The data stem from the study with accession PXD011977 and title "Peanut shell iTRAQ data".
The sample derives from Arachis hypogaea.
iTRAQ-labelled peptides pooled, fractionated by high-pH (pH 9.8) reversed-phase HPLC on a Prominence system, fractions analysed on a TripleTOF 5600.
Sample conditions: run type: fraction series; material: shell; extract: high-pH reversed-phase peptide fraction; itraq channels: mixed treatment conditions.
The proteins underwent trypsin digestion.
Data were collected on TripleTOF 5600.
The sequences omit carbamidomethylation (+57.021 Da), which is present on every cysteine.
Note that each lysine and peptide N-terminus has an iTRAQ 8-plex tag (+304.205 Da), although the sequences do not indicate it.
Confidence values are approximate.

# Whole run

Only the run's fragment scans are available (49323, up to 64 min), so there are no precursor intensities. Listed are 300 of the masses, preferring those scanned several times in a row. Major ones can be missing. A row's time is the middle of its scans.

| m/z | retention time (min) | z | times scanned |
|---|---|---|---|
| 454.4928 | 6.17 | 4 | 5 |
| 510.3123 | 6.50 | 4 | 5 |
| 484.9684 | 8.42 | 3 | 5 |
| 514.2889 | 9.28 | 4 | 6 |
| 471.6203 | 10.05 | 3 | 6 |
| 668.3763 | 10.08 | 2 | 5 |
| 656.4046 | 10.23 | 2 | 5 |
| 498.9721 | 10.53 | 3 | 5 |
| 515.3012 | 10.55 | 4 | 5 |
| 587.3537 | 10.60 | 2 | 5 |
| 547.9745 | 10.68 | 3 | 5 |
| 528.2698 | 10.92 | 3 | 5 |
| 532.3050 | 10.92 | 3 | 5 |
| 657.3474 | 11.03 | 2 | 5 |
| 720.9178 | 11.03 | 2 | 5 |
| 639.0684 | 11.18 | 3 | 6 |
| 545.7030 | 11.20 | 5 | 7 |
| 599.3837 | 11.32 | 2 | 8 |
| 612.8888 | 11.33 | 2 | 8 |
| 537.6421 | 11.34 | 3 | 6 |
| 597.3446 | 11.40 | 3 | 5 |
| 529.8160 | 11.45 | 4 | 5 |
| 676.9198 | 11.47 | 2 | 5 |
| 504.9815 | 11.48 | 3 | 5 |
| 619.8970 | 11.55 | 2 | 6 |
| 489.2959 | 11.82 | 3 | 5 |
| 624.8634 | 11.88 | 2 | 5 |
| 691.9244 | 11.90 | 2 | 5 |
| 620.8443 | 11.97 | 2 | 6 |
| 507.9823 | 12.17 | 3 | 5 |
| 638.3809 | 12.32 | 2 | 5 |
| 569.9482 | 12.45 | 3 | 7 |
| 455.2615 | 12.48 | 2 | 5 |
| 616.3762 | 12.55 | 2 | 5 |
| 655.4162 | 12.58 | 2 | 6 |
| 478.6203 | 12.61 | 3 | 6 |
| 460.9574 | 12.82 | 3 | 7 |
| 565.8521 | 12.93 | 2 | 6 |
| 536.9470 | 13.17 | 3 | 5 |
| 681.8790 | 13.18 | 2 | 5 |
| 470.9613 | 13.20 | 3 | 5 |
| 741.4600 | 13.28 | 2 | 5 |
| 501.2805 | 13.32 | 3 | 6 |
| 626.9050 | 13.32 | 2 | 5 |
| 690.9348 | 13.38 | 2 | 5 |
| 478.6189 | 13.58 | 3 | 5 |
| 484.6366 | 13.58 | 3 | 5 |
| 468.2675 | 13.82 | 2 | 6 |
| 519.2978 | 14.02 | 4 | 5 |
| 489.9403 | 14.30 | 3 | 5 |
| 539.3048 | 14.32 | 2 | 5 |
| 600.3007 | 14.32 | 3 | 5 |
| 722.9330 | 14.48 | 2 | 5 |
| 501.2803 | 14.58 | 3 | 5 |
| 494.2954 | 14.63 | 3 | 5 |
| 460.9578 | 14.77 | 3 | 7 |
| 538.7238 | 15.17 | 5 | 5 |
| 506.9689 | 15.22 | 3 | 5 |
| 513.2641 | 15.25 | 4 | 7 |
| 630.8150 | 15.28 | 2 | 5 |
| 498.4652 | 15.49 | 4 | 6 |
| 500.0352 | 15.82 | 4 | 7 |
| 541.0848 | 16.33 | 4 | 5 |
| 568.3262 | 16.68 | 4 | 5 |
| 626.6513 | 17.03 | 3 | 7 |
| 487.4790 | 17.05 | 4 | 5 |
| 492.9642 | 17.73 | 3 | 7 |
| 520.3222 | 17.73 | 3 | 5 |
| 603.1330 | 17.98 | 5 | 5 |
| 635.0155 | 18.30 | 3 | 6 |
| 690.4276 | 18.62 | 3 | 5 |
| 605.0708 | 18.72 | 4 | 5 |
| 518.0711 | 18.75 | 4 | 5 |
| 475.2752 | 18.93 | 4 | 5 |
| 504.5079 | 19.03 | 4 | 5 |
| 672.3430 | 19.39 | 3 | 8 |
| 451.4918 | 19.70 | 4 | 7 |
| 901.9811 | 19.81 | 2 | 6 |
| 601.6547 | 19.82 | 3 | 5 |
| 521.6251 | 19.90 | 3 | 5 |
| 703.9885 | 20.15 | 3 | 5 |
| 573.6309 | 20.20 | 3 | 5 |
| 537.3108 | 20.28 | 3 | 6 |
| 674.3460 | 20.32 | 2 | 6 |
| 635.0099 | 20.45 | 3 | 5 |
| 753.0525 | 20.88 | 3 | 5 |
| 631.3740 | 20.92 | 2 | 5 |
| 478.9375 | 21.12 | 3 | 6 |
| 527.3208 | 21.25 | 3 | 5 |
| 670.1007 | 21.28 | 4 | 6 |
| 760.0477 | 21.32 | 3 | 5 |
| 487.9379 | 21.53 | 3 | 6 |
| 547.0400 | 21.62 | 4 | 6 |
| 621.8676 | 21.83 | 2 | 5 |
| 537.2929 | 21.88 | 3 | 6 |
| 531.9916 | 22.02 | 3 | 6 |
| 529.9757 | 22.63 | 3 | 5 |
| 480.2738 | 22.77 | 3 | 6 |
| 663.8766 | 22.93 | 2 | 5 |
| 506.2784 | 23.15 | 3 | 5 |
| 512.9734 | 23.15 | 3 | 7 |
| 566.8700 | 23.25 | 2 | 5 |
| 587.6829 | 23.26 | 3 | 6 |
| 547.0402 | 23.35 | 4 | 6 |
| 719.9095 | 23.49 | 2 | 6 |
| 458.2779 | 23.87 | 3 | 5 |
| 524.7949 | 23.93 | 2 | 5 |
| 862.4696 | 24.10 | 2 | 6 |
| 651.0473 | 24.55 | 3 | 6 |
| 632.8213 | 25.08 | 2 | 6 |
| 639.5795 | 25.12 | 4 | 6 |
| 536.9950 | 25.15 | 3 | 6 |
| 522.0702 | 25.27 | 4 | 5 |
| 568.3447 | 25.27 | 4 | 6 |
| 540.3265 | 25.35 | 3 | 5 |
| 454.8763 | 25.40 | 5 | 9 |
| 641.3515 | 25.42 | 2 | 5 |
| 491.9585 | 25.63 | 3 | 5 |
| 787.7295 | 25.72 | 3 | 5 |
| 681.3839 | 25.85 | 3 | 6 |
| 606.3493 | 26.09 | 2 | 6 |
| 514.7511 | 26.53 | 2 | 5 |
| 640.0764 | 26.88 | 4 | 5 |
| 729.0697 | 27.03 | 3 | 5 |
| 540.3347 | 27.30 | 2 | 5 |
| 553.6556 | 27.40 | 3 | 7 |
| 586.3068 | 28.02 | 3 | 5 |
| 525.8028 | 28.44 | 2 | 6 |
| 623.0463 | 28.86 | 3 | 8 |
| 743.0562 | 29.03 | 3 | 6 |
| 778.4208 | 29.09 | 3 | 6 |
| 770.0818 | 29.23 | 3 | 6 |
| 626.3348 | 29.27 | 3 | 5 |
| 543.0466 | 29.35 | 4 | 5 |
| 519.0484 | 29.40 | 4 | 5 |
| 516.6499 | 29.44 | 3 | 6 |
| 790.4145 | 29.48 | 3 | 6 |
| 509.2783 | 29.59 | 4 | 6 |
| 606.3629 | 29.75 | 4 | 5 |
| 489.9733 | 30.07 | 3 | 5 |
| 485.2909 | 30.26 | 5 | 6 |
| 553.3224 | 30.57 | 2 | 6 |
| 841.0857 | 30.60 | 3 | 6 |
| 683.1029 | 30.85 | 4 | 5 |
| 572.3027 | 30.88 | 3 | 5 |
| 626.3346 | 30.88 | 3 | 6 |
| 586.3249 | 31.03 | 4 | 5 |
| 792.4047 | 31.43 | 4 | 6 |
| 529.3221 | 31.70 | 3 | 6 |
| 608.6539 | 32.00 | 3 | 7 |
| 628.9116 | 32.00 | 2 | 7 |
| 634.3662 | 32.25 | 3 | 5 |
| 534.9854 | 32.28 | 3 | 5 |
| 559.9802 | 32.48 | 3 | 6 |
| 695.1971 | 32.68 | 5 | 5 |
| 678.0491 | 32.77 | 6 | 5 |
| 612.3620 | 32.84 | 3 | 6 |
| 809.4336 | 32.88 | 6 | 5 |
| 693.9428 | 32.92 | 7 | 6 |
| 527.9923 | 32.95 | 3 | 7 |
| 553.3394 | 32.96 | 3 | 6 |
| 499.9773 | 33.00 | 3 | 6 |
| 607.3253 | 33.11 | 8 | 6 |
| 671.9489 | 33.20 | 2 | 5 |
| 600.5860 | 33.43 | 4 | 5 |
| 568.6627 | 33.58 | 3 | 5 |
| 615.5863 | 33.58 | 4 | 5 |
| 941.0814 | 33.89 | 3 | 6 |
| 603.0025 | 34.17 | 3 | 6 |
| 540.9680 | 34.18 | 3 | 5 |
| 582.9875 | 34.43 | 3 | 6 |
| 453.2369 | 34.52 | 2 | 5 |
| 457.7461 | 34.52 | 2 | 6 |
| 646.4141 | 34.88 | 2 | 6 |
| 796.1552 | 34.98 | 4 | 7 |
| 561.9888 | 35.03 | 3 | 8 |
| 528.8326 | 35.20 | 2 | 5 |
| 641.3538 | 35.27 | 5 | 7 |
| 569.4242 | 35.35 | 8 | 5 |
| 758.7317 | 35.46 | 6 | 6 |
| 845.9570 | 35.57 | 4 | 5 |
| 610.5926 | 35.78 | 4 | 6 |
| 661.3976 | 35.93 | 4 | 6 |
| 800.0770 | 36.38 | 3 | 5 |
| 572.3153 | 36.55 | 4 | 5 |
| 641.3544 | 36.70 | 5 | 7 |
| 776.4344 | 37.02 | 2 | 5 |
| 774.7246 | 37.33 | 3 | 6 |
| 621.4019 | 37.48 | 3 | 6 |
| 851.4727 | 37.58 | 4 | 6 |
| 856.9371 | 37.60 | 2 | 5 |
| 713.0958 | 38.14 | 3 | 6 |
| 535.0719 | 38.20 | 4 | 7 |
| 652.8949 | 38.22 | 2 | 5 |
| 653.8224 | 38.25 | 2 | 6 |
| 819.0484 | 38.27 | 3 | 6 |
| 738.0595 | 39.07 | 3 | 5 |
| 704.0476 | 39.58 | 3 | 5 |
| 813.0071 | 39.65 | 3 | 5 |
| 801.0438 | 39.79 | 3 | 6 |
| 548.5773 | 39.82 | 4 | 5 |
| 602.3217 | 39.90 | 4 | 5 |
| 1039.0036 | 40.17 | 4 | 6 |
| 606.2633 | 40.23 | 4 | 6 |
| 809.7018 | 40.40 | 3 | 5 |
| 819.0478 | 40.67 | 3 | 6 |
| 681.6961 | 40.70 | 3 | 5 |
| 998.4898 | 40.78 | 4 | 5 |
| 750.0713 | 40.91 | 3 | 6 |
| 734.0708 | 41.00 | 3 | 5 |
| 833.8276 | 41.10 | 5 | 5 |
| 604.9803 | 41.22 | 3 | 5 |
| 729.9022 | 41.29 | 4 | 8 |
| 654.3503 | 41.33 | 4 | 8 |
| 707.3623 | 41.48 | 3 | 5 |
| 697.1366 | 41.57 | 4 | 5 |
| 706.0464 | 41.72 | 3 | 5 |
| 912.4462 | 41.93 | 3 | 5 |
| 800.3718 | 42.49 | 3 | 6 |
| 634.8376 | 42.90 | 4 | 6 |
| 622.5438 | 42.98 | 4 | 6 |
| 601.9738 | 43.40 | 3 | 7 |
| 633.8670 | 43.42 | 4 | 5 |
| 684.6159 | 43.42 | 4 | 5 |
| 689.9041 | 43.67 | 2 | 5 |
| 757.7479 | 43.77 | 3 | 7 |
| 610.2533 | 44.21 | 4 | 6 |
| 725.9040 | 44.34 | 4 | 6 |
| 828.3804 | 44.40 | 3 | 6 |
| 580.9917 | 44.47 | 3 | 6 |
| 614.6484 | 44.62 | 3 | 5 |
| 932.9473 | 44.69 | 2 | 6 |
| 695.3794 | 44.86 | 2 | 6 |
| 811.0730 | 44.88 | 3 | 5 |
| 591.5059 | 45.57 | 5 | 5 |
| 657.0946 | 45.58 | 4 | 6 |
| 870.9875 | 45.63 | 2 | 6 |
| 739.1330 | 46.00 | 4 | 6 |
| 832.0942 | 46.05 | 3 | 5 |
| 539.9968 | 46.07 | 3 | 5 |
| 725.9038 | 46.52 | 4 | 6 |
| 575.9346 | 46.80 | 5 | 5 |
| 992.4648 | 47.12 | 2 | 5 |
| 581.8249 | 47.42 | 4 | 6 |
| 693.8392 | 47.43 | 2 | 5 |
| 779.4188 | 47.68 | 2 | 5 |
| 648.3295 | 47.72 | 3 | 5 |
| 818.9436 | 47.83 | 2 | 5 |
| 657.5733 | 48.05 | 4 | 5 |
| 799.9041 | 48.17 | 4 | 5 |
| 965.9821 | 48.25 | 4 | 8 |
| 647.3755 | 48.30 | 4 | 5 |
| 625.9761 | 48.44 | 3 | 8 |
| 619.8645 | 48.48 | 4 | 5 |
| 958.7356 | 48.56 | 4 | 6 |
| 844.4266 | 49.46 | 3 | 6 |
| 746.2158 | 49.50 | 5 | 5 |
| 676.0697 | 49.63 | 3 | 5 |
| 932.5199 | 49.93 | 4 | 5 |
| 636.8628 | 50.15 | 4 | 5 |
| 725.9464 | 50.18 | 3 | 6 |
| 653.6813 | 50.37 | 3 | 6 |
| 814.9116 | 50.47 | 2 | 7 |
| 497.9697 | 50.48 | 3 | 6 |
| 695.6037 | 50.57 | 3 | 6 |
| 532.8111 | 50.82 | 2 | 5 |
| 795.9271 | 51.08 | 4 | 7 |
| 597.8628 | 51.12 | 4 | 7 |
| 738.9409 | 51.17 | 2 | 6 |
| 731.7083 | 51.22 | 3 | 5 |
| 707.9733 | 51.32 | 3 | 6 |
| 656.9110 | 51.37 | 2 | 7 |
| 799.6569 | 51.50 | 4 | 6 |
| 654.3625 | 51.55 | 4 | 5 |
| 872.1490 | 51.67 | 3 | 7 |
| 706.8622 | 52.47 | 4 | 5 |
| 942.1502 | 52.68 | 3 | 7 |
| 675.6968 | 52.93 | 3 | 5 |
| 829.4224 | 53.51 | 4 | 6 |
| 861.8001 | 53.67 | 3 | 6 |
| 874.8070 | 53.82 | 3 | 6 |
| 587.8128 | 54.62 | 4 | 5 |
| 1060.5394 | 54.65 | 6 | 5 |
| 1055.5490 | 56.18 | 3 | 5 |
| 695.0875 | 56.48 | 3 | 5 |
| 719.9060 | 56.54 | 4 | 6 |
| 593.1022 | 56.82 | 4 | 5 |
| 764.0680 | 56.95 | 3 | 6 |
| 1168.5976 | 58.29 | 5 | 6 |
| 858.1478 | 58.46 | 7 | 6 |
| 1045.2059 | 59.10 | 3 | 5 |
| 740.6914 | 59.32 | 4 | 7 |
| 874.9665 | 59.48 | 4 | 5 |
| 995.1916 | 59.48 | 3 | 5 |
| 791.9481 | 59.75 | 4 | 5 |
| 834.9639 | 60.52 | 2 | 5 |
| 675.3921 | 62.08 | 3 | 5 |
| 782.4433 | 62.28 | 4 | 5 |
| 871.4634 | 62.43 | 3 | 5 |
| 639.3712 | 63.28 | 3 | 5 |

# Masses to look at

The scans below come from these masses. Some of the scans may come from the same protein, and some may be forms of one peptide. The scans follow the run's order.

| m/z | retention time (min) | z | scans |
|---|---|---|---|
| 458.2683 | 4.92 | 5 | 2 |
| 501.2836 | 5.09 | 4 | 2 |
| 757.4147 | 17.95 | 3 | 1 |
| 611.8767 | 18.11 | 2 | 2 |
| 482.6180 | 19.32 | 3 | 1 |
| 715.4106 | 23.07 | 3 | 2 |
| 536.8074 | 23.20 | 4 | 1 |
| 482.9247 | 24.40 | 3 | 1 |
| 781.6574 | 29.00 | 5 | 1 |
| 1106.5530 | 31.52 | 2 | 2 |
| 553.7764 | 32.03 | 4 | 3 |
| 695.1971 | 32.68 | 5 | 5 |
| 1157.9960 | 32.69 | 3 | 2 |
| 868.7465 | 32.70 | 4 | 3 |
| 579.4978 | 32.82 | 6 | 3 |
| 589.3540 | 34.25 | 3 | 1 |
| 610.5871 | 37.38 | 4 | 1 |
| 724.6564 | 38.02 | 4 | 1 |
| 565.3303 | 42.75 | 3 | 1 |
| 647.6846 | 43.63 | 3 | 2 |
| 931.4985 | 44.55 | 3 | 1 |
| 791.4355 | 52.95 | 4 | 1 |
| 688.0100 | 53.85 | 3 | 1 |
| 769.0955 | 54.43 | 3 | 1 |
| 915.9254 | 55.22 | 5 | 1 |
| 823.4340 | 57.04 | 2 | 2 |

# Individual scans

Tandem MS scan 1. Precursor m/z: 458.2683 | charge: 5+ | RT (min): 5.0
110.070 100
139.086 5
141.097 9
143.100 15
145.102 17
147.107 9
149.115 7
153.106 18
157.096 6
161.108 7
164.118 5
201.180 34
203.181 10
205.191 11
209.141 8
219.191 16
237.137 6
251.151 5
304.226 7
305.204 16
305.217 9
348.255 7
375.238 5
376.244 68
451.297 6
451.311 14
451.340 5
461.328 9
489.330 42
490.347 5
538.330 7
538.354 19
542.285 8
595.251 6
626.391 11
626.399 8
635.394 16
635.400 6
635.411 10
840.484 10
Sequence: ALHVDQDHKPSK
Confidence: firm
From: Carboxypeptidase (Ahy_A01g001402, A0A445EN51)
Assigned peaks: 110.07 imm H, 251.15 int. LH, 348.26 a1, 376.24 b1, 451.31 y1, 461.33 a2, 489.33 b2, 538.35 y2, 542.29 b7^2, 626.39 b3, 635.40 y3, 840.48 b5

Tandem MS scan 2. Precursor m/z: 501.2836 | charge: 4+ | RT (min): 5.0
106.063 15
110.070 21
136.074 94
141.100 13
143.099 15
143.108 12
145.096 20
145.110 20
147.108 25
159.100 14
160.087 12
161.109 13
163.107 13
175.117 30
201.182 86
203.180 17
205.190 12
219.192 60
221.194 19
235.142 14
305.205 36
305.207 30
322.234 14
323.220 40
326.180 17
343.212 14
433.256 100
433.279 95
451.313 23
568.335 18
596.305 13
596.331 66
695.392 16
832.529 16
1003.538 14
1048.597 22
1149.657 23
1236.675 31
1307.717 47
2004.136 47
Sequence: QYVASTSEGKPAR
Confidence: firm
From: Acyl-CoA dehydrogenase IBR3 (Ahy_Scaffold6g108257, A0A444WQ05)
Assigned peaks: 136.07 imm Y, 175.12 y1, 326.18 y3-17, 343.21 y3, 433.28 b1, 568.34 a2, 596.33 b2, 695.39 b3, 832.53 y5, 1048.60 y7, 1149.66 y8, 1236.68 y9, 1307.72 y10

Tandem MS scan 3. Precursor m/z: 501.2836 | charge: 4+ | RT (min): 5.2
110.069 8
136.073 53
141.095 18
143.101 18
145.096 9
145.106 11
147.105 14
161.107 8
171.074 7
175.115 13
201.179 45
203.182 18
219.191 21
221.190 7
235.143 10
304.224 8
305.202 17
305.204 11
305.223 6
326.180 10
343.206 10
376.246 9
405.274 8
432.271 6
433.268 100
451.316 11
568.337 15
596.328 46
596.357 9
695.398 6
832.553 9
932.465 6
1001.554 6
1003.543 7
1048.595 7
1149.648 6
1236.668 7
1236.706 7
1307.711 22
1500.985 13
Same precursor as scan 2 and at about the same time. The peaks in common include scan 2's b2, b3, y1, y3, y7, y8, y9 and y10.
Sequence: QYVASTSEGKPAR
Confidence: firm
From: Acyl-CoA dehydrogenase IBR3 (Ahy_Scaffold6g108257, A0A444WQ05)
Assigned peaks: 136.07 imm Y, 175.12 y1, 326.18 y3-17, 343.21 y3, 405.27 a1, 433.27 b1, 568.34 a2, 596.33 b2, 695.40 b3, 1001.55 p^2, 1048.60 y7, 1149.65 y8, 1236.67 y9, 1307.71 y10

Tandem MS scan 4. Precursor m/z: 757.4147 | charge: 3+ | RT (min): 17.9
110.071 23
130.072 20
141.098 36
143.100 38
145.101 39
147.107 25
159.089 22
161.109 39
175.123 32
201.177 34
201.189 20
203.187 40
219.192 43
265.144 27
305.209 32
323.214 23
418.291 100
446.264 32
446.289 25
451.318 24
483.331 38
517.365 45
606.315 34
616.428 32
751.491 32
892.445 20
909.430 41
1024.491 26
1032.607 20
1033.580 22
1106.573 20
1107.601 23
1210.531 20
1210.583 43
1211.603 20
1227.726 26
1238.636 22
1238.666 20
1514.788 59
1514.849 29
Sequence: IVVVDSDMPSGDSGKR
Confidence: good
From: Phospholipase D (plda2, Q2HWT8)
Assigned peaks: 305.21 whole tag, 418.29 b1, 517.37 b2, 616.43 b3, 1032.61 b7, 1107.60 y8, 1238.64 y9

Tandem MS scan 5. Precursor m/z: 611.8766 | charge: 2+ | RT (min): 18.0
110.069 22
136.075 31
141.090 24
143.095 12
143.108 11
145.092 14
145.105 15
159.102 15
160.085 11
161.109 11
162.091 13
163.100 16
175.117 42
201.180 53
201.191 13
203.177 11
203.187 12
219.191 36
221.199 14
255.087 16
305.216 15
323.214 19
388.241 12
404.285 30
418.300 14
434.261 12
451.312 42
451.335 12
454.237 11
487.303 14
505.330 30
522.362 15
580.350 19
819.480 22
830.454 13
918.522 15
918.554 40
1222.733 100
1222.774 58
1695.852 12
Sequence: VLYATPVR
Confidence: tentative
From: Legume lectin domain-containing protein (Ahy_A09g041435, A0A445BCS5), if the peptide is right
Assigned peaks: 136.08 imm Y, 175.12 y1, 404.29 b1, 819.48 y7

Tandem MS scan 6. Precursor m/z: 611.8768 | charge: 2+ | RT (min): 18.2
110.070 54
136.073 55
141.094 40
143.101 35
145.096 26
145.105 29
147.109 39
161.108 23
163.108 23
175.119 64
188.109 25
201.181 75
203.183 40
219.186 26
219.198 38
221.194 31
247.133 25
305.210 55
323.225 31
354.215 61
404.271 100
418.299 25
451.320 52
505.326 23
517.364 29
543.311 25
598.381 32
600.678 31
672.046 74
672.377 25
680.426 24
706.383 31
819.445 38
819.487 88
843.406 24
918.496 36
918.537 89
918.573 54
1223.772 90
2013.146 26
Sequence: VLYATPVR
Confidence: good
From: Legume lectin domain-containing protein (Ahy_A09g041435, A0A445BCS5)
Assigned peaks: 136.07 imm Y, 175.12 y1, 305.21 whole tag, 354.22 y3-17, 517.36 b2, 680.43 b3, 706.38 y6

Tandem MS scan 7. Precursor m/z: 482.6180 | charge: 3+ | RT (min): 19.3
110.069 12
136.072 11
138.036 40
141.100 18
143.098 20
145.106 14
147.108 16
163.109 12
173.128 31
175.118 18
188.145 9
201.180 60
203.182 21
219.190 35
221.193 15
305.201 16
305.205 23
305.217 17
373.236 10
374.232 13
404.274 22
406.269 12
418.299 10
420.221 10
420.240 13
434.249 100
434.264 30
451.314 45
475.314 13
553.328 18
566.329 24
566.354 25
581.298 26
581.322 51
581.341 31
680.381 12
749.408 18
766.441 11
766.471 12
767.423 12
Sequence: EFVSLDK
Confidence: firm
From: Acireductone dioxygenase (Ahy_B09g100162, A0A444XVW9)
Assigned peaks: 434.25 b1, 451.31 y1, 553.33 a2, 566.35 y2, 581.32 b2, 680.38 b3, 749.41 b4-18, 766.47 y4, 767.42 b4

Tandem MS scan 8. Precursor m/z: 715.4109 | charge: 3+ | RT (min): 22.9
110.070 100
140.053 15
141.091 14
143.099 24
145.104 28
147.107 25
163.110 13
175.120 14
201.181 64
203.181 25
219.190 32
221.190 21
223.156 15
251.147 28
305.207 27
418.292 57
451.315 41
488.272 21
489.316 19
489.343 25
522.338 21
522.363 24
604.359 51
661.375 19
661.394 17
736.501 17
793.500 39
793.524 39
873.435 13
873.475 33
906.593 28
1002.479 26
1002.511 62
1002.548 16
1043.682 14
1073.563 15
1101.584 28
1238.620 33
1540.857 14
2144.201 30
Sequence: IADGPDEVHLGTIAK
Confidence: firm
From: Acyl-CoA dehydrogenase IBR3 (Ahy_Scaffold6g108257, A0A444WQ05)
Assigned peaks: 110.07 imm H, 418.29 b1, 451.32 y1, 489.34 b2, 522.34 y7^2, 522.36 y2, 604.36 b3, 661.38 b4, 736.50 y4, 793.50 y5, 873.48 b6, 906.59 y6, 1002.51 b7, 1101.58 b8, 1238.62 b9, 1540.86 y12

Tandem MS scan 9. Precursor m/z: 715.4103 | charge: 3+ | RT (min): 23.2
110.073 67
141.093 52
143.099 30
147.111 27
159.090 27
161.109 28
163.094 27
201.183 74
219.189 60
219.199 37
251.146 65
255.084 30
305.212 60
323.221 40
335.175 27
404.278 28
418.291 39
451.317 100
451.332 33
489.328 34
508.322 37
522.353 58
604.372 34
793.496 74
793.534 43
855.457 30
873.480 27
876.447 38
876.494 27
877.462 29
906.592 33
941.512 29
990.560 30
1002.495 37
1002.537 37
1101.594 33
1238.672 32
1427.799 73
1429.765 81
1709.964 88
Same precursor as scan 8 and at about the same time. Shared peaks include scan 8's b1, b3, b7, b8, y1, y2, y5 and y6.
Sequence: IADGPDEVHLGTIAK
Confidence: firm
From: Acyl-CoA dehydrogenase IBR3 (Ahy_Scaffold6g108257, A0A444WQ05)
Assigned peaks: 110.07 imm H, 305.21 whole tag, 418.29 b1, 451.32 y1, 489.33 b2, 522.35 y2, 604.37 b3, 793.50 y5, 855.46 b6-18, 906.59 y6, 1002.50 b7, 1101.59 b8

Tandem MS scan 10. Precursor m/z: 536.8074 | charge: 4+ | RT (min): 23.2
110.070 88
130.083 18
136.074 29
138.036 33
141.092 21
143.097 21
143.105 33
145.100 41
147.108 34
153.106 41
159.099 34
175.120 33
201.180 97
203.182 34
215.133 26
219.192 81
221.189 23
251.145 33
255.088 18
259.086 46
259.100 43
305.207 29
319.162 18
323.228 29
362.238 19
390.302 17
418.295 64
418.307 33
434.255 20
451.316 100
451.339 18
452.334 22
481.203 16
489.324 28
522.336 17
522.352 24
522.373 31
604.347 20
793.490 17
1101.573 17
Same neutral mass as scan 9, in a different charge state and at about the same time. Shared peaks include that scan's b1, b2, b8, y1 and y2.
Sequence: IADGPDEVHLGTIAK
Confidence: good
From: Acyl-CoA dehydrogenase IBR3 (Ahy_Scaffold6g108257, A0A444WQ05)
Assigned peaks: 110.07 imm H, 390.30 a1, 418.30 b1, 451.32 y1, 481.20 int. DEVH, 489.32 b2, 522.34 y7^2, 522.35 y2, 1101.57 b8

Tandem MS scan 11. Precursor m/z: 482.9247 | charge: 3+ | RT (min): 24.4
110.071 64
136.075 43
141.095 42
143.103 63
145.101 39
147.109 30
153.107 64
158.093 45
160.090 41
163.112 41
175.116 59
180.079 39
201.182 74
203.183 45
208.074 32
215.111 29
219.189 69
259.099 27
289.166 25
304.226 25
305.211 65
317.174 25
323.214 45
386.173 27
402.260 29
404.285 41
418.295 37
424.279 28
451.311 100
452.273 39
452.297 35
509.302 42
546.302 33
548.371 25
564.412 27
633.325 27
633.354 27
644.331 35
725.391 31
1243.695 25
Sequence: FGFSASGSLGGR
Confidence: firm
From: Legume lectin domain-containing protein (Ahy_A09g041435, A0A445BCS5)
Assigned peaks: 158.09 y1-17, 175.12 y1, 215.11 y2-17, 289.17 y3, 305.21 whole tag, 317.17 y7^2, 424.28 a1, 452.27 b1, 509.30 b2, 546.30 y6, 633.33 y7, 725.39 b4-18

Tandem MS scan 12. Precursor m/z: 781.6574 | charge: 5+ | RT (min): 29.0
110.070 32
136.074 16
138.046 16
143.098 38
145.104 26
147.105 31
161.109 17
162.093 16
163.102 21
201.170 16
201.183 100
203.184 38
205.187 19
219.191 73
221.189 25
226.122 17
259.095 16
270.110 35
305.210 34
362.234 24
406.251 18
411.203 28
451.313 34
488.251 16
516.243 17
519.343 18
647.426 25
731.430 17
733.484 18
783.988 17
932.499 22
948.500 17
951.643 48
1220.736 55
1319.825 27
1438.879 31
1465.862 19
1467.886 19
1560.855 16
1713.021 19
Sequence: TLKPGDVFVFPQGQLHYQVNSGKK
Confidence: good
From: Germin-like protein (Ahy_A09g045604, A0A445BMQ6)
Assigned peaks: 110.07 imm H, 136.07 imm Y, 270.11 int. PGD, 305.21 whole tag, 451.31 y1, 516.24 int. PGDVF, 519.34 b2, 731.43 y14^3, 951.64 b3, 1220.74 b6, 1319.83 b7, 1713.02 b10

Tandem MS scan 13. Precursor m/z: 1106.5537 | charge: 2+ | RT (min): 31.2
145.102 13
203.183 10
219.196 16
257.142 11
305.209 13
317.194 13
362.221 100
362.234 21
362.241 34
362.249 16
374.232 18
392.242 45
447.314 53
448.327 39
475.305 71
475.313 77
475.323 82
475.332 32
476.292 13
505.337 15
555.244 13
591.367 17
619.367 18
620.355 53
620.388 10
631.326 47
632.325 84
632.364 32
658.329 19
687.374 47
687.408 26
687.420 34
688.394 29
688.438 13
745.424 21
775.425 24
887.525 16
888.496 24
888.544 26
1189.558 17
Sequence: SIDGGAAFGFPETPEDAAR
Confidence: good
From: Phospholipase D (plda2, Q2HWT8)
Assigned peaks: 317.19 y3, 392.24 b1, 505.34 b2, 620.36 b3, 1189.56 y11

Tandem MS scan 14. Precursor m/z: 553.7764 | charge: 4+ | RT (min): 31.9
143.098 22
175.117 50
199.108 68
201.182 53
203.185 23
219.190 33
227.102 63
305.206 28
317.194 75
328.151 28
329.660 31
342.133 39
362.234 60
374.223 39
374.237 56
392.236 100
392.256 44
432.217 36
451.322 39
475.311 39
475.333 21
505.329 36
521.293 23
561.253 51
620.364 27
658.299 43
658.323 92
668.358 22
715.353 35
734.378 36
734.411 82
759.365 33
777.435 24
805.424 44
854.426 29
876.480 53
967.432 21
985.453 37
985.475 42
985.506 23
Same neutral mass as scan 13, in a different charge state. Shared peaks include scan 13's b2, b3 and y3.
Sequence: SIDGGAAFGFPETPEDAAR
Confidence: firm
From: Phospholipase D (plda2, Q2HWT8)
Assigned peaks: 175.12 y1, 317.19 y3, 328.15 int. PET, 329.66 y6^2, 432.22 y4, 505.33 b2, 561.25 y5, 620.36 b3, 658.32 y6, 734.41 b5, 759.37 y7, 805.42 b6, 876.48 b7, 967.43 y9-18, 985.45 y9

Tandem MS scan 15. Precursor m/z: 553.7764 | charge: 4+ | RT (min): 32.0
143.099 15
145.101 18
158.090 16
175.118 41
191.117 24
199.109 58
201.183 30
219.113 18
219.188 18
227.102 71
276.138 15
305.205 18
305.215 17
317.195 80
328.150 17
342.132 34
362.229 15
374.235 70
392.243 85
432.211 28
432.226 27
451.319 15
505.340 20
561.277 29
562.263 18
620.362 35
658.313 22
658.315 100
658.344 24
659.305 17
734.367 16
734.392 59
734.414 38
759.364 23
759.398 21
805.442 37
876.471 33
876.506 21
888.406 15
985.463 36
The same precursor as scan 14 and at about the same time. Shared peaks include scan 14's b6, b7, y1, y3, y4, y6, y7 and y9.
Sequence: SIDGGAAFGFPETPEDAAR
Confidence: firm
From: Phospholipase D (plda2, Q2HWT8)
Assigned peaks: 158.09 y1-17, 175.12 y1, 191.12 int. AF-28, 199.11 int. TP, 219.11 int. AF, 227.10 int. PE, 305.22 whole tag, 317.20 y3, 328.15 int. PET, 342.13 int. PED, 392.24 b1, 432.23 y4, 620.36 b3, 658.32 y6, 734.39 b5, 759.36 y7, 805.44 b6, 876.47 b7, 888.41 y8, 985.46 y9

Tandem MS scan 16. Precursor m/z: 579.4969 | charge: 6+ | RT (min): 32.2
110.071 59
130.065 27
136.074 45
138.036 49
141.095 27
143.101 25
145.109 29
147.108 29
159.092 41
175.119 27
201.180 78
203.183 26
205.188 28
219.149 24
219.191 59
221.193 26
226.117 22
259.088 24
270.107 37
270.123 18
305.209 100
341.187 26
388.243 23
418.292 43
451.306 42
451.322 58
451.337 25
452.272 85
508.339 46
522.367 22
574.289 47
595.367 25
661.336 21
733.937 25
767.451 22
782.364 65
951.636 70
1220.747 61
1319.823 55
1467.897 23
Relative to scan 12, this peptide measures about 432.31 Da lighter. Recurring here: scan 12's b3, b6, b7 and y1.
Sequence: TLKPGDVFVFPQGQLHYQVNSGK
Confidence: good
From: Germin-like protein (Ahy_A09g045604, A0A445BMQ6)
Assigned peaks: 110.07 imm H, 136.07 imm Y, 270.11 int. PGD, 451.32 y1, 508.34 y2, 595.37 y3, 661.34 int. PQGQLH, 733.94 b8^2, 951.64 b3, 1220.75 b6, 1319.82 b7

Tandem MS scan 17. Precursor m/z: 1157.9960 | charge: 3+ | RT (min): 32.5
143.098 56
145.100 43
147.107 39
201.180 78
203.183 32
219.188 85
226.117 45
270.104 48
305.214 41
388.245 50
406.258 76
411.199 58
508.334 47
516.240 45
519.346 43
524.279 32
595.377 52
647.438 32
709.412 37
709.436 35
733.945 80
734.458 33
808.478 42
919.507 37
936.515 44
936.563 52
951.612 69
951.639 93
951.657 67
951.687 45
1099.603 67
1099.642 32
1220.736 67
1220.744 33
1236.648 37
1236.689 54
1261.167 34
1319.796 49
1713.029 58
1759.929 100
The same neutral mass as scan 16, in a different charge state and at about the same time. Recurring here: scan 16's b3, b6, b7, b8^2, y2 and y3.
Sequence: TLKPGDVFVFPQGQLHYQVNSGK
Confidence: firm
From: Germin-like protein (Ahy_A09g045604, A0A445BMQ6)
Assigned peaks: 226.12 int. PQ, 406.26 b1, 411.20 int. PQGQ, 508.33 y2, 516.24 int. PGDVF, 519.35 b2, 524.28 int. PQGQL, 595.38 y3, 709.41 y4, 733.95 b8^2, 808.48 y5, 919.51 y6-17, 951.64 b3, 1099.60 y7, 1220.74 b6, 1236.65 y8, 1261.17 y20^2, 1319.80 b7, 1713.03 b10, 1759.93 y13

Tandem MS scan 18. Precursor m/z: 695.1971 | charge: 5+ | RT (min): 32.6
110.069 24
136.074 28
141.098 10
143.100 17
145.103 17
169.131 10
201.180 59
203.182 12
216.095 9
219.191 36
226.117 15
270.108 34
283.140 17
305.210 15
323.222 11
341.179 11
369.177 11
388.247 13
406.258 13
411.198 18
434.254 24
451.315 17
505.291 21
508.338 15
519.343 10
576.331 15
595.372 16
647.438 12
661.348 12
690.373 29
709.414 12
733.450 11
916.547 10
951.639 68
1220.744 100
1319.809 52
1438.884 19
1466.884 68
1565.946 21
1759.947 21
The same neutral mass as scan 16, at another charge and at about the same time. Recurring here: that scan's b3, b6, b7, y1, y2 and y3.
Sequence: TLKPGDVFVFPQGQLHYQVNSGK
Confidence: firm
From: Germin-like protein (Ahy_A09g045604, A0A445BMQ6)
Assigned peaks: 110.07 imm H, 136.07 imm Y, 226.12 int. PQ, 270.11 int. PGD, 283.14 int. PQG, 305.21 whole tag, 369.18 int. PGDV, 406.26 b1, 411.20 int. PQGQ, 451.32 y1, 508.34 y2, 519.34 b2, 595.37 y3, 709.41 y4, 951.64 b3, 1220.74 b6, 1319.81 b7, 1438.88 a8, 1466.88 b8, 1565.95 b9, 1759.95 y13

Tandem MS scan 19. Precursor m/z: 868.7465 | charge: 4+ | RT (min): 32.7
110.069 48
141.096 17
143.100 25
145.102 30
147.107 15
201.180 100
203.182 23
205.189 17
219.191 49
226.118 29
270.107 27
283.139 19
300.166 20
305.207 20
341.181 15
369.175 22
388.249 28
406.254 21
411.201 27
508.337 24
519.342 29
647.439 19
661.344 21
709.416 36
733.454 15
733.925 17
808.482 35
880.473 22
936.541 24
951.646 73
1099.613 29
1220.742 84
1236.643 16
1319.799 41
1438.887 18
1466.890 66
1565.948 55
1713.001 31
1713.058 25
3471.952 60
The same neutral mass as scan 18, at another charge and at about the same time. Shared peaks include that scan's b2, b3, b6, b7, b8, b9, y2 and y4.
Sequence: TLKPGDVFVFPQGQLHYQVNSGK
Confidence: firm
From: Germin-like protein (Ahy_A09g045604, A0A445BMQ6)
Assigned peaks: 110.07 imm H, 226.12 int. PQ, 270.11 int. PGD, 283.14 int. PQG, 369.18 int. PGDV, 406.25 b1, 508.34 y2, 519.34 b2, 661.34 int. PQGQLH, 709.42 y4, 808.48 y5, 880.47 y13^2, 936.54 y6, 951.65 b3, 1099.61 y7, 1220.74 b6, 1236.64 y8, 1319.80 b7, 1438.89 a8, 1466.89 b8, 1565.95 b9, 1713.00 b10, 3471.95 p

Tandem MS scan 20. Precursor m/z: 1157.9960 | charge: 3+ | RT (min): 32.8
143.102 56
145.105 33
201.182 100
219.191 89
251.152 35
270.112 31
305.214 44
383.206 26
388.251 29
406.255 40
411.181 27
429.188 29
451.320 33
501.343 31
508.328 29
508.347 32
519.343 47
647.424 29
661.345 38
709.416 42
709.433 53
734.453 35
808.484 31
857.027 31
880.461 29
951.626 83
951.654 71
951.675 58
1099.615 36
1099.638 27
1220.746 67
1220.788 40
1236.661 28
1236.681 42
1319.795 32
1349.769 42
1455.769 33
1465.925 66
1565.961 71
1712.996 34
The same precursor as scan 17 and at about the same time. The peaks in common include that scan's b6, b7, b10, y2, y4, y5, y7 and y8.
Sequence: TLKPGDVFVFPQGQLHYQVNSGK
Confidence: firm
From: Germin-like protein (Ahy_A09g045604, A0A445BMQ6)
Assigned peaks: 251.15 int. LH, 305.21 whole tag, 406.26 b1, 429.19 int. HYQ, 451.32 y1, 501.34 b2-18, 508.35 y2, 519.34 b2, 661.35 int. PQGQLH, 709.42 y4, 808.48 y5, 857.03 b10^2, 880.46 y13^2, 951.65 b3, 1099.62 y7, 1220.75 b6, 1236.66 y8, 1319.80 b7, 1349.77 y9, 1565.96 b9, 1713.00 b10

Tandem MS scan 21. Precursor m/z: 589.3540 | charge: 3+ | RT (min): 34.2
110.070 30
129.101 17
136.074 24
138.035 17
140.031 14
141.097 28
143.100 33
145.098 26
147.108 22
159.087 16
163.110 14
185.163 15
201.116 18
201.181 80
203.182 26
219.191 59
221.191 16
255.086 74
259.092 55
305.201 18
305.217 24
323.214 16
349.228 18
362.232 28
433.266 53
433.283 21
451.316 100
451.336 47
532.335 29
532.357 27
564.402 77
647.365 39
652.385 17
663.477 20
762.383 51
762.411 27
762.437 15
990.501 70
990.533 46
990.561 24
Sequence: GAVDDIDLVIK
Confidence: tentative
Alternative assignments: GAVDDLDLVIK - tentative
From: Serine decarboxylase (Ahy_A09g041680, A0A445BDI5)
Assigned peaks (top candidate): 362.23 b1, 433.27 b2, 451.32 y1, 532.34 b3, 564.40 y2, 647.37 b4, 663.48 y3, 762.38 b5, 990.50 b7

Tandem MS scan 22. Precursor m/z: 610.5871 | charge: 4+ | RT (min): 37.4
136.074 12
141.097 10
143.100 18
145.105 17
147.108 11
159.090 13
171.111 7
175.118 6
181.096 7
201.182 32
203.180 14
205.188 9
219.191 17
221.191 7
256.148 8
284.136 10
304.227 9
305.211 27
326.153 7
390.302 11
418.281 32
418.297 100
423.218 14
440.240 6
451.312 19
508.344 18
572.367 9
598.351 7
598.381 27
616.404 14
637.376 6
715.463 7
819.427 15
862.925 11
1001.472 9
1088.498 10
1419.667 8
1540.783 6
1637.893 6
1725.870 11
Sequence: LPTVSPWRPWYDEGK
Confidence: firm
From: Carboxypeptidase (Ahy_A01g001402, A0A445EN51)
Assigned peaks: 136.07 imm Y, 159.09 imm W, 305.21 whole tag, 390.30 a1, 418.30 b1, 440.24 int. PWR, 451.31 y1, 508.34 y2, 598.38 b3-18, 616.40 b3, 637.38 y3, 715.46 b4, 819.43 y10^2, 862.93 y11^2, 1540.78 y9

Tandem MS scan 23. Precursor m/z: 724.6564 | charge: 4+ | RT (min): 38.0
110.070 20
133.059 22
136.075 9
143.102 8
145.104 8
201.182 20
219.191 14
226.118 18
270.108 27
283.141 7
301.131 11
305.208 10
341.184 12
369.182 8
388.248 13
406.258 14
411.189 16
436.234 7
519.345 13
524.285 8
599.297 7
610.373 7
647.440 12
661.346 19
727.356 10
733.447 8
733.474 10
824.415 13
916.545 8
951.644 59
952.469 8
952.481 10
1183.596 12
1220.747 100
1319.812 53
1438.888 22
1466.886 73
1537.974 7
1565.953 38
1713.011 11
Against scan 16, this peptide measures about 576.34 Da lighter. Recurring here: that scan's b3, b6 and b7.
Sequence: TLKPGDVFVFPQGQLHYQVN
Confidence: good
From: Germin-like protein (Ahy_A09g045604, A0A445BMQ6)
Assigned peaks: 110.07 imm H, 133.06 y1, 136.08 imm Y, 226.12 int. PQ, 270.11 int. PGD, 283.14 int. PQG, 301.13 int. HY, 406.26 b1, 519.35 b2, 524.29 int. PQGQL, 951.64 b3, 1183.60 y10, 1220.75 b6, 1319.81 b7, 1438.89 a8, 1466.89 b8, 1565.95 b9, 1713.01 b10

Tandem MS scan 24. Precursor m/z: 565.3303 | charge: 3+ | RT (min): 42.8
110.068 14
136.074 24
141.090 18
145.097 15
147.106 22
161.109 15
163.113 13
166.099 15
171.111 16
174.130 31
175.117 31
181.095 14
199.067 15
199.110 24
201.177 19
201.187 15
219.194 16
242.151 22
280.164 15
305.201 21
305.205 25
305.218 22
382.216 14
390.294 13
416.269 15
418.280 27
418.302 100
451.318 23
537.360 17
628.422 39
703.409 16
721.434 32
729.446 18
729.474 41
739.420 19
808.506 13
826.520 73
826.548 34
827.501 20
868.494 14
Sequence: IFSSEPTVLQLR
Confidence: firm
From: Serine/threonine-protein phosphatase (Ahy_B03g067224, A0A445A6G8)
Assigned peaks: 175.12 y1, 305.22 whole tag, 390.29 a1, 416.27 y3, 418.30 b1, 537.36 a2, 628.42 y5, 721.43 b4-18, 729.47 y6, 739.42 b4, 808.51 y7-18, 826.52 y7, 868.49 b5

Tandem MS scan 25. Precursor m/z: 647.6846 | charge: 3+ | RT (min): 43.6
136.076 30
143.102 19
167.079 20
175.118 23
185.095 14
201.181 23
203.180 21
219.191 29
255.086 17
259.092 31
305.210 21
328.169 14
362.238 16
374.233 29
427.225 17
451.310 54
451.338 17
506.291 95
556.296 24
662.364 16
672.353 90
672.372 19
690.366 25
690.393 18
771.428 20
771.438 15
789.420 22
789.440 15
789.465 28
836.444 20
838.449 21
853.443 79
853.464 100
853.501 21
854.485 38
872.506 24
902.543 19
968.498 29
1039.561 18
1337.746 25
Sequence: SNPSVLADPSLSFFR
Confidence: firm
From: STI1 domain-containing protein (Ahy_A01g002628, A0A445ERB3)
Assigned peaks: 175.12 y1, 427.23 y7^2, 506.29 b2, 556.30 y4, 672.35 b4-18, 690.37 b4, 771.43 b5-18, 789.44 b5, 836.44 y7-17, 853.46 y7, 968.50 y8

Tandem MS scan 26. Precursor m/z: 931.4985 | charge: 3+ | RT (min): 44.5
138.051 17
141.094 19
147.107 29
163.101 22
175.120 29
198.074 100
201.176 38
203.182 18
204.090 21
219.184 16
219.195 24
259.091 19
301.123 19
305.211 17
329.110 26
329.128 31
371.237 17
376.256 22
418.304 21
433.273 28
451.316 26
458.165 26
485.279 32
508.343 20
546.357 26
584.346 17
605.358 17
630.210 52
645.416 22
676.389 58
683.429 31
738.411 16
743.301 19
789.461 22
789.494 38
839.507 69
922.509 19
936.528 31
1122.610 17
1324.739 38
Sequence: AGATALFQDASMGSNNIGVVVNPVR
Confidence: firm
From: PsbP C-terminal domain-containing protein (Ahy_B05g074666, A0A444YZG5)
Assigned peaks: 175.12 y1, 305.21 whole tag, 371.24 y3, 376.26 b1, 433.27 b2, 485.28 y4, 584.35 y5, 605.36 b4, 676.39 b5, 683.43 y6, 839.51 y8, 936.53 b7, 1324.74 y13

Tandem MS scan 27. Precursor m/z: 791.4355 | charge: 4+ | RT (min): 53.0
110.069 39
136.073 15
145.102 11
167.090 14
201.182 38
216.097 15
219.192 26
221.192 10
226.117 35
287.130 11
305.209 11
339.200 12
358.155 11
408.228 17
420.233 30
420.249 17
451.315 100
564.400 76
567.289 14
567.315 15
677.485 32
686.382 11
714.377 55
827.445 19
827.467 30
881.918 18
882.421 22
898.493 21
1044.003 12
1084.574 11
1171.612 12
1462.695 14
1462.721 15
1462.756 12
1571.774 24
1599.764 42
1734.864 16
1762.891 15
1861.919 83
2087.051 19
Sequence: DFFIAGESYAGHYVPQLSQAILK
Confidence: firm
From: Carboxypeptidase (Ahy_A01g001402, A0A445EN51)
Assigned peaks: 110.07 imm H, 136.07 imm Y, 216.10 int. SQ, 226.12 int. PQ, 339.20 int. PQL, 408.23 int. FFI, 420.23 b1, 451.32 y1, 564.40 y2, 567.32 b2, 677.49 y3, 686.38 a3, 714.38 b3, 827.47 b4, 881.92 b13^2, 882.42 b13^2 13C, 898.49 b5, 1044.00 b16^2, 1084.57 b7, 1171.61 b8, 1462.72 b11, 1571.77 a12, 1599.76 b12, 1861.92 b14, 2087.05 b16

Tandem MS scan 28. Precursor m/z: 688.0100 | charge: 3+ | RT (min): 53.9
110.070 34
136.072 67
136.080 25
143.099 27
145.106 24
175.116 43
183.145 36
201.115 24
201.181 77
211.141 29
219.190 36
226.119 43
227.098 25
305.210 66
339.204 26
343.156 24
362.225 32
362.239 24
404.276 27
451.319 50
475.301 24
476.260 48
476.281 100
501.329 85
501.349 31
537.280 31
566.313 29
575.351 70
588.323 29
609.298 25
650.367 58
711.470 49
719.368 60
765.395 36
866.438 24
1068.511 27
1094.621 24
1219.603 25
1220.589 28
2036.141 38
Sequence: GPEMYISEEISAEFR
Confidence: good
From: MHD domain-containing protein (Ahy_B01g055086, A0A445AV21)
Assigned peaks: 175.12 y1, 226.12 y3^2, 305.21 whole tag, 362.24 b1, 588.32 b3, 609.30 y5, 719.37 b4

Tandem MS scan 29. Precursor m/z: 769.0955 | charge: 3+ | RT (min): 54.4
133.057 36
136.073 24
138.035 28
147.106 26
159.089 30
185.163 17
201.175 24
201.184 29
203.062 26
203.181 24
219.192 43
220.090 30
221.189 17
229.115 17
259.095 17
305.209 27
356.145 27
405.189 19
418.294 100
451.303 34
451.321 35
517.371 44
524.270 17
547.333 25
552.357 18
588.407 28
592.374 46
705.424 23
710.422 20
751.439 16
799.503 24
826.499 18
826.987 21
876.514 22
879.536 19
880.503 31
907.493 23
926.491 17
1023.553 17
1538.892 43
Sequence: LWFKPEELVSFTSN
Confidence: firm
From: Nucleoside diphosphate kinase (Ahy_A05g024711, A0A445D6G7)
Assigned peaks: 159.09 imm W, 220.09 y2, 305.21 whole tag, 356.15 int. PEE, 418.29 b1, 592.37 b4^2, 705.42 b6^2, 751.44 b3, 826.50 b8^2, 1538.89 b7

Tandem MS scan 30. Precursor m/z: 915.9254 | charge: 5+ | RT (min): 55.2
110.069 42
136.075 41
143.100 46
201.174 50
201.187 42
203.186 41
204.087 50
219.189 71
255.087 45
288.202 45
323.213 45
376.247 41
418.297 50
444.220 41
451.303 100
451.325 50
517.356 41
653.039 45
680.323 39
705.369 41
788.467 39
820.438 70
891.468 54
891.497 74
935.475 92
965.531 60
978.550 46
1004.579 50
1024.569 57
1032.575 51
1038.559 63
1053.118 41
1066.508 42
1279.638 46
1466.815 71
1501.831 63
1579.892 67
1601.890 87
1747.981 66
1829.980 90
Sequence: unknown

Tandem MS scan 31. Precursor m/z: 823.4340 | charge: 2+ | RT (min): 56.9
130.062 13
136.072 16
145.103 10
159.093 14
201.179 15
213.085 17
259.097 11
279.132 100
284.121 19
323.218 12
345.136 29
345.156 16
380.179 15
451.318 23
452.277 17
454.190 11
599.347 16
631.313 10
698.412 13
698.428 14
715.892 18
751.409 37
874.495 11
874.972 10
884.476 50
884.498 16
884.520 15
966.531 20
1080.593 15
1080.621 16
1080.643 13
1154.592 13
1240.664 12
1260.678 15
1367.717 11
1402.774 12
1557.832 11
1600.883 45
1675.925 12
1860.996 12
Sequence: FFVGEPVWTPY
Confidence: firm
From: Acireductone dioxygenase (Ahy_B09g100162, A0A444XVW9)
Assigned peaks: 136.07 imm Y, 159.09 imm W, 279.13 y2, 284.12 int. GEP, 380.18 y3, 452.28 b1, 599.35 b2, 698.41 b3, 884.48 b5, 1080.59 b7, 1367.72 b9

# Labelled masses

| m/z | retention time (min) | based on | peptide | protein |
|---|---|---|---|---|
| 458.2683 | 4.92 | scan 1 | ALHVDQDHKPSK | Carboxypeptidase (A0A445EN51) |
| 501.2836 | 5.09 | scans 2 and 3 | QYVASTSEGKPAR | Acyl-CoA dehydrogenase IBR3 (A0A444WQ05) |
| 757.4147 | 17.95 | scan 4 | IVVVDSDMPSGDSGKR | plda2 |
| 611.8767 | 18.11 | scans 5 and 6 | VLYATPVR | Legume lectin domain-containing protein (A0A445BCS5) |
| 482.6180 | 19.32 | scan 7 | EFVSLDK | Acireductone dioxygenase (A0A444XVW9) |
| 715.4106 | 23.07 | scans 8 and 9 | IADGPDEVHLGTIAK | Acyl-CoA dehydrogenase IBR3 (A0A444WQ05) |
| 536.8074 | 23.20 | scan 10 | IADGPDEVHLGTIAK | Acyl-CoA dehydrogenase IBR3 (A0A444WQ05) |
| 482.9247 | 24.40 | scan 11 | FGFSASGSLGGR | Legume lectin domain-containing protein (A0A445BCS5) |
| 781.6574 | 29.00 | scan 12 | TLKPGDVFVFPQGQLHYQVNSGKK | Germin-like protein (A0A445BMQ6) |
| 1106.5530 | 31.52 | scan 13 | SIDGGAAFGFPETPEDAAR | plda2 |
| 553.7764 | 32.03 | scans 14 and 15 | SIDGGAAFGFPETPEDAAR | plda2 |
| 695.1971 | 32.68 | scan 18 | TLKPGDVFVFPQGQLHYQVNSGK | Germin-like protein (A0A445BMQ6) |
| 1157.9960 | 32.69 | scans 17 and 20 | TLKPGDVFVFPQGQLHYQVNSGK | Germin-like protein (A0A445BMQ6) |
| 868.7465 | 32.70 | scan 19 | TLKPGDVFVFPQGQLHYQVNSGK | Germin-like protein (A0A445BMQ6) |
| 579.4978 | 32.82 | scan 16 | TLKPGDVFVFPQGQLHYQVNSGK | Germin-like protein (A0A445BMQ6) |
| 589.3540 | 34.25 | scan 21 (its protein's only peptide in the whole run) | GAVDDIDLVIK (I or L uncertain) | Serine decarboxylase (A0A445BDI5) (rests on one peptide) |
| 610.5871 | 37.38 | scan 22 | LPTVSPWRPWYDEGK | Carboxypeptidase (A0A445EN51) |
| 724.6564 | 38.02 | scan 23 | TLKPGDVFVFPQGQLHYQVN | Germin-like protein (A0A445BMQ6) |
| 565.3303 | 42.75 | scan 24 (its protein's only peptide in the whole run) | IFSSEPTVLQLR | Serine/threonine-protein phosphatase (A0A445A6G8) (rests on one peptide) |
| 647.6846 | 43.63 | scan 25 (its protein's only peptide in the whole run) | SNPSVLADPSLSFFR | STI1 domain-containing protein (A0A445ERB3) (rests on one peptide) |
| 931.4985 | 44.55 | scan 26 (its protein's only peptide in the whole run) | AGATALFQDASMGSNNIGVVVNPVR | PsbP C-terminal domain-containing protein (A0A444YZG5) (rests on one peptide) |
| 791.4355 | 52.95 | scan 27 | DFFIAGESYAGHYVPQLSQAILK | Carboxypeptidase (A0A445EN51) |
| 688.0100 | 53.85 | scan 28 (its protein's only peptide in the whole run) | GPEMYISEEISAEFR | MHD domain-containing protein (A0A445AV21) (rests on one peptide) |
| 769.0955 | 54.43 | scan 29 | LWFKPEELVSFTSN | Nucleoside diphosphate kinase (A0A445D6G7) |
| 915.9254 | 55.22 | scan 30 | unknown | - |
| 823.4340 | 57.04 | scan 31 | FFVGEPVWTPY | Acireductone dioxygenase (A0A444XVW9) |

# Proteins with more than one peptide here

- Scans 1, 22 and 27: 3 peptides of Carboxypeptidase (Ahy_A01g001402, A0A445EN51). These scans cover residues 176-198, 330-341 and 399-413 of its 466 residues.
- Scans 2, 3, 8, 9 and 10: 2 peptides of Acyl-CoA dehydrogenase IBR3 (Ahy_Scaffold6g108257, A0A444WQ05). These scans cover residues 190-202 and 806-820 of its 828 residues.
- Scans 4, 13, 14 and 15: 2 peptides of Phospholipase D (plda2, Q2HWT8). These scans cover residues 333-348 and 466-484 of its 807 residues.
- Scans 6 and 11: 2 peptides of Legume lectin domain-containing protein (Ahy_A09g041435, A0A445BCS5). These scans cover residues 227-238 and 358-365 of its 558 residues. Scan 5 may belong here too.
- Scans 7 and 31: 2 peptides of Acireductone dioxygenase (Ahy_B09g100162, A0A444XVW9). These scans cover residues 449-455 and 573-583 of its 614 residues.
- Scans 12, 16, 17, 18, 19, 20 and 23: 3 peptides of Germin-like protein (Ahy_A09g045604, A0A445BMQ6). These scans cover residues 137-160 of its 221 residues.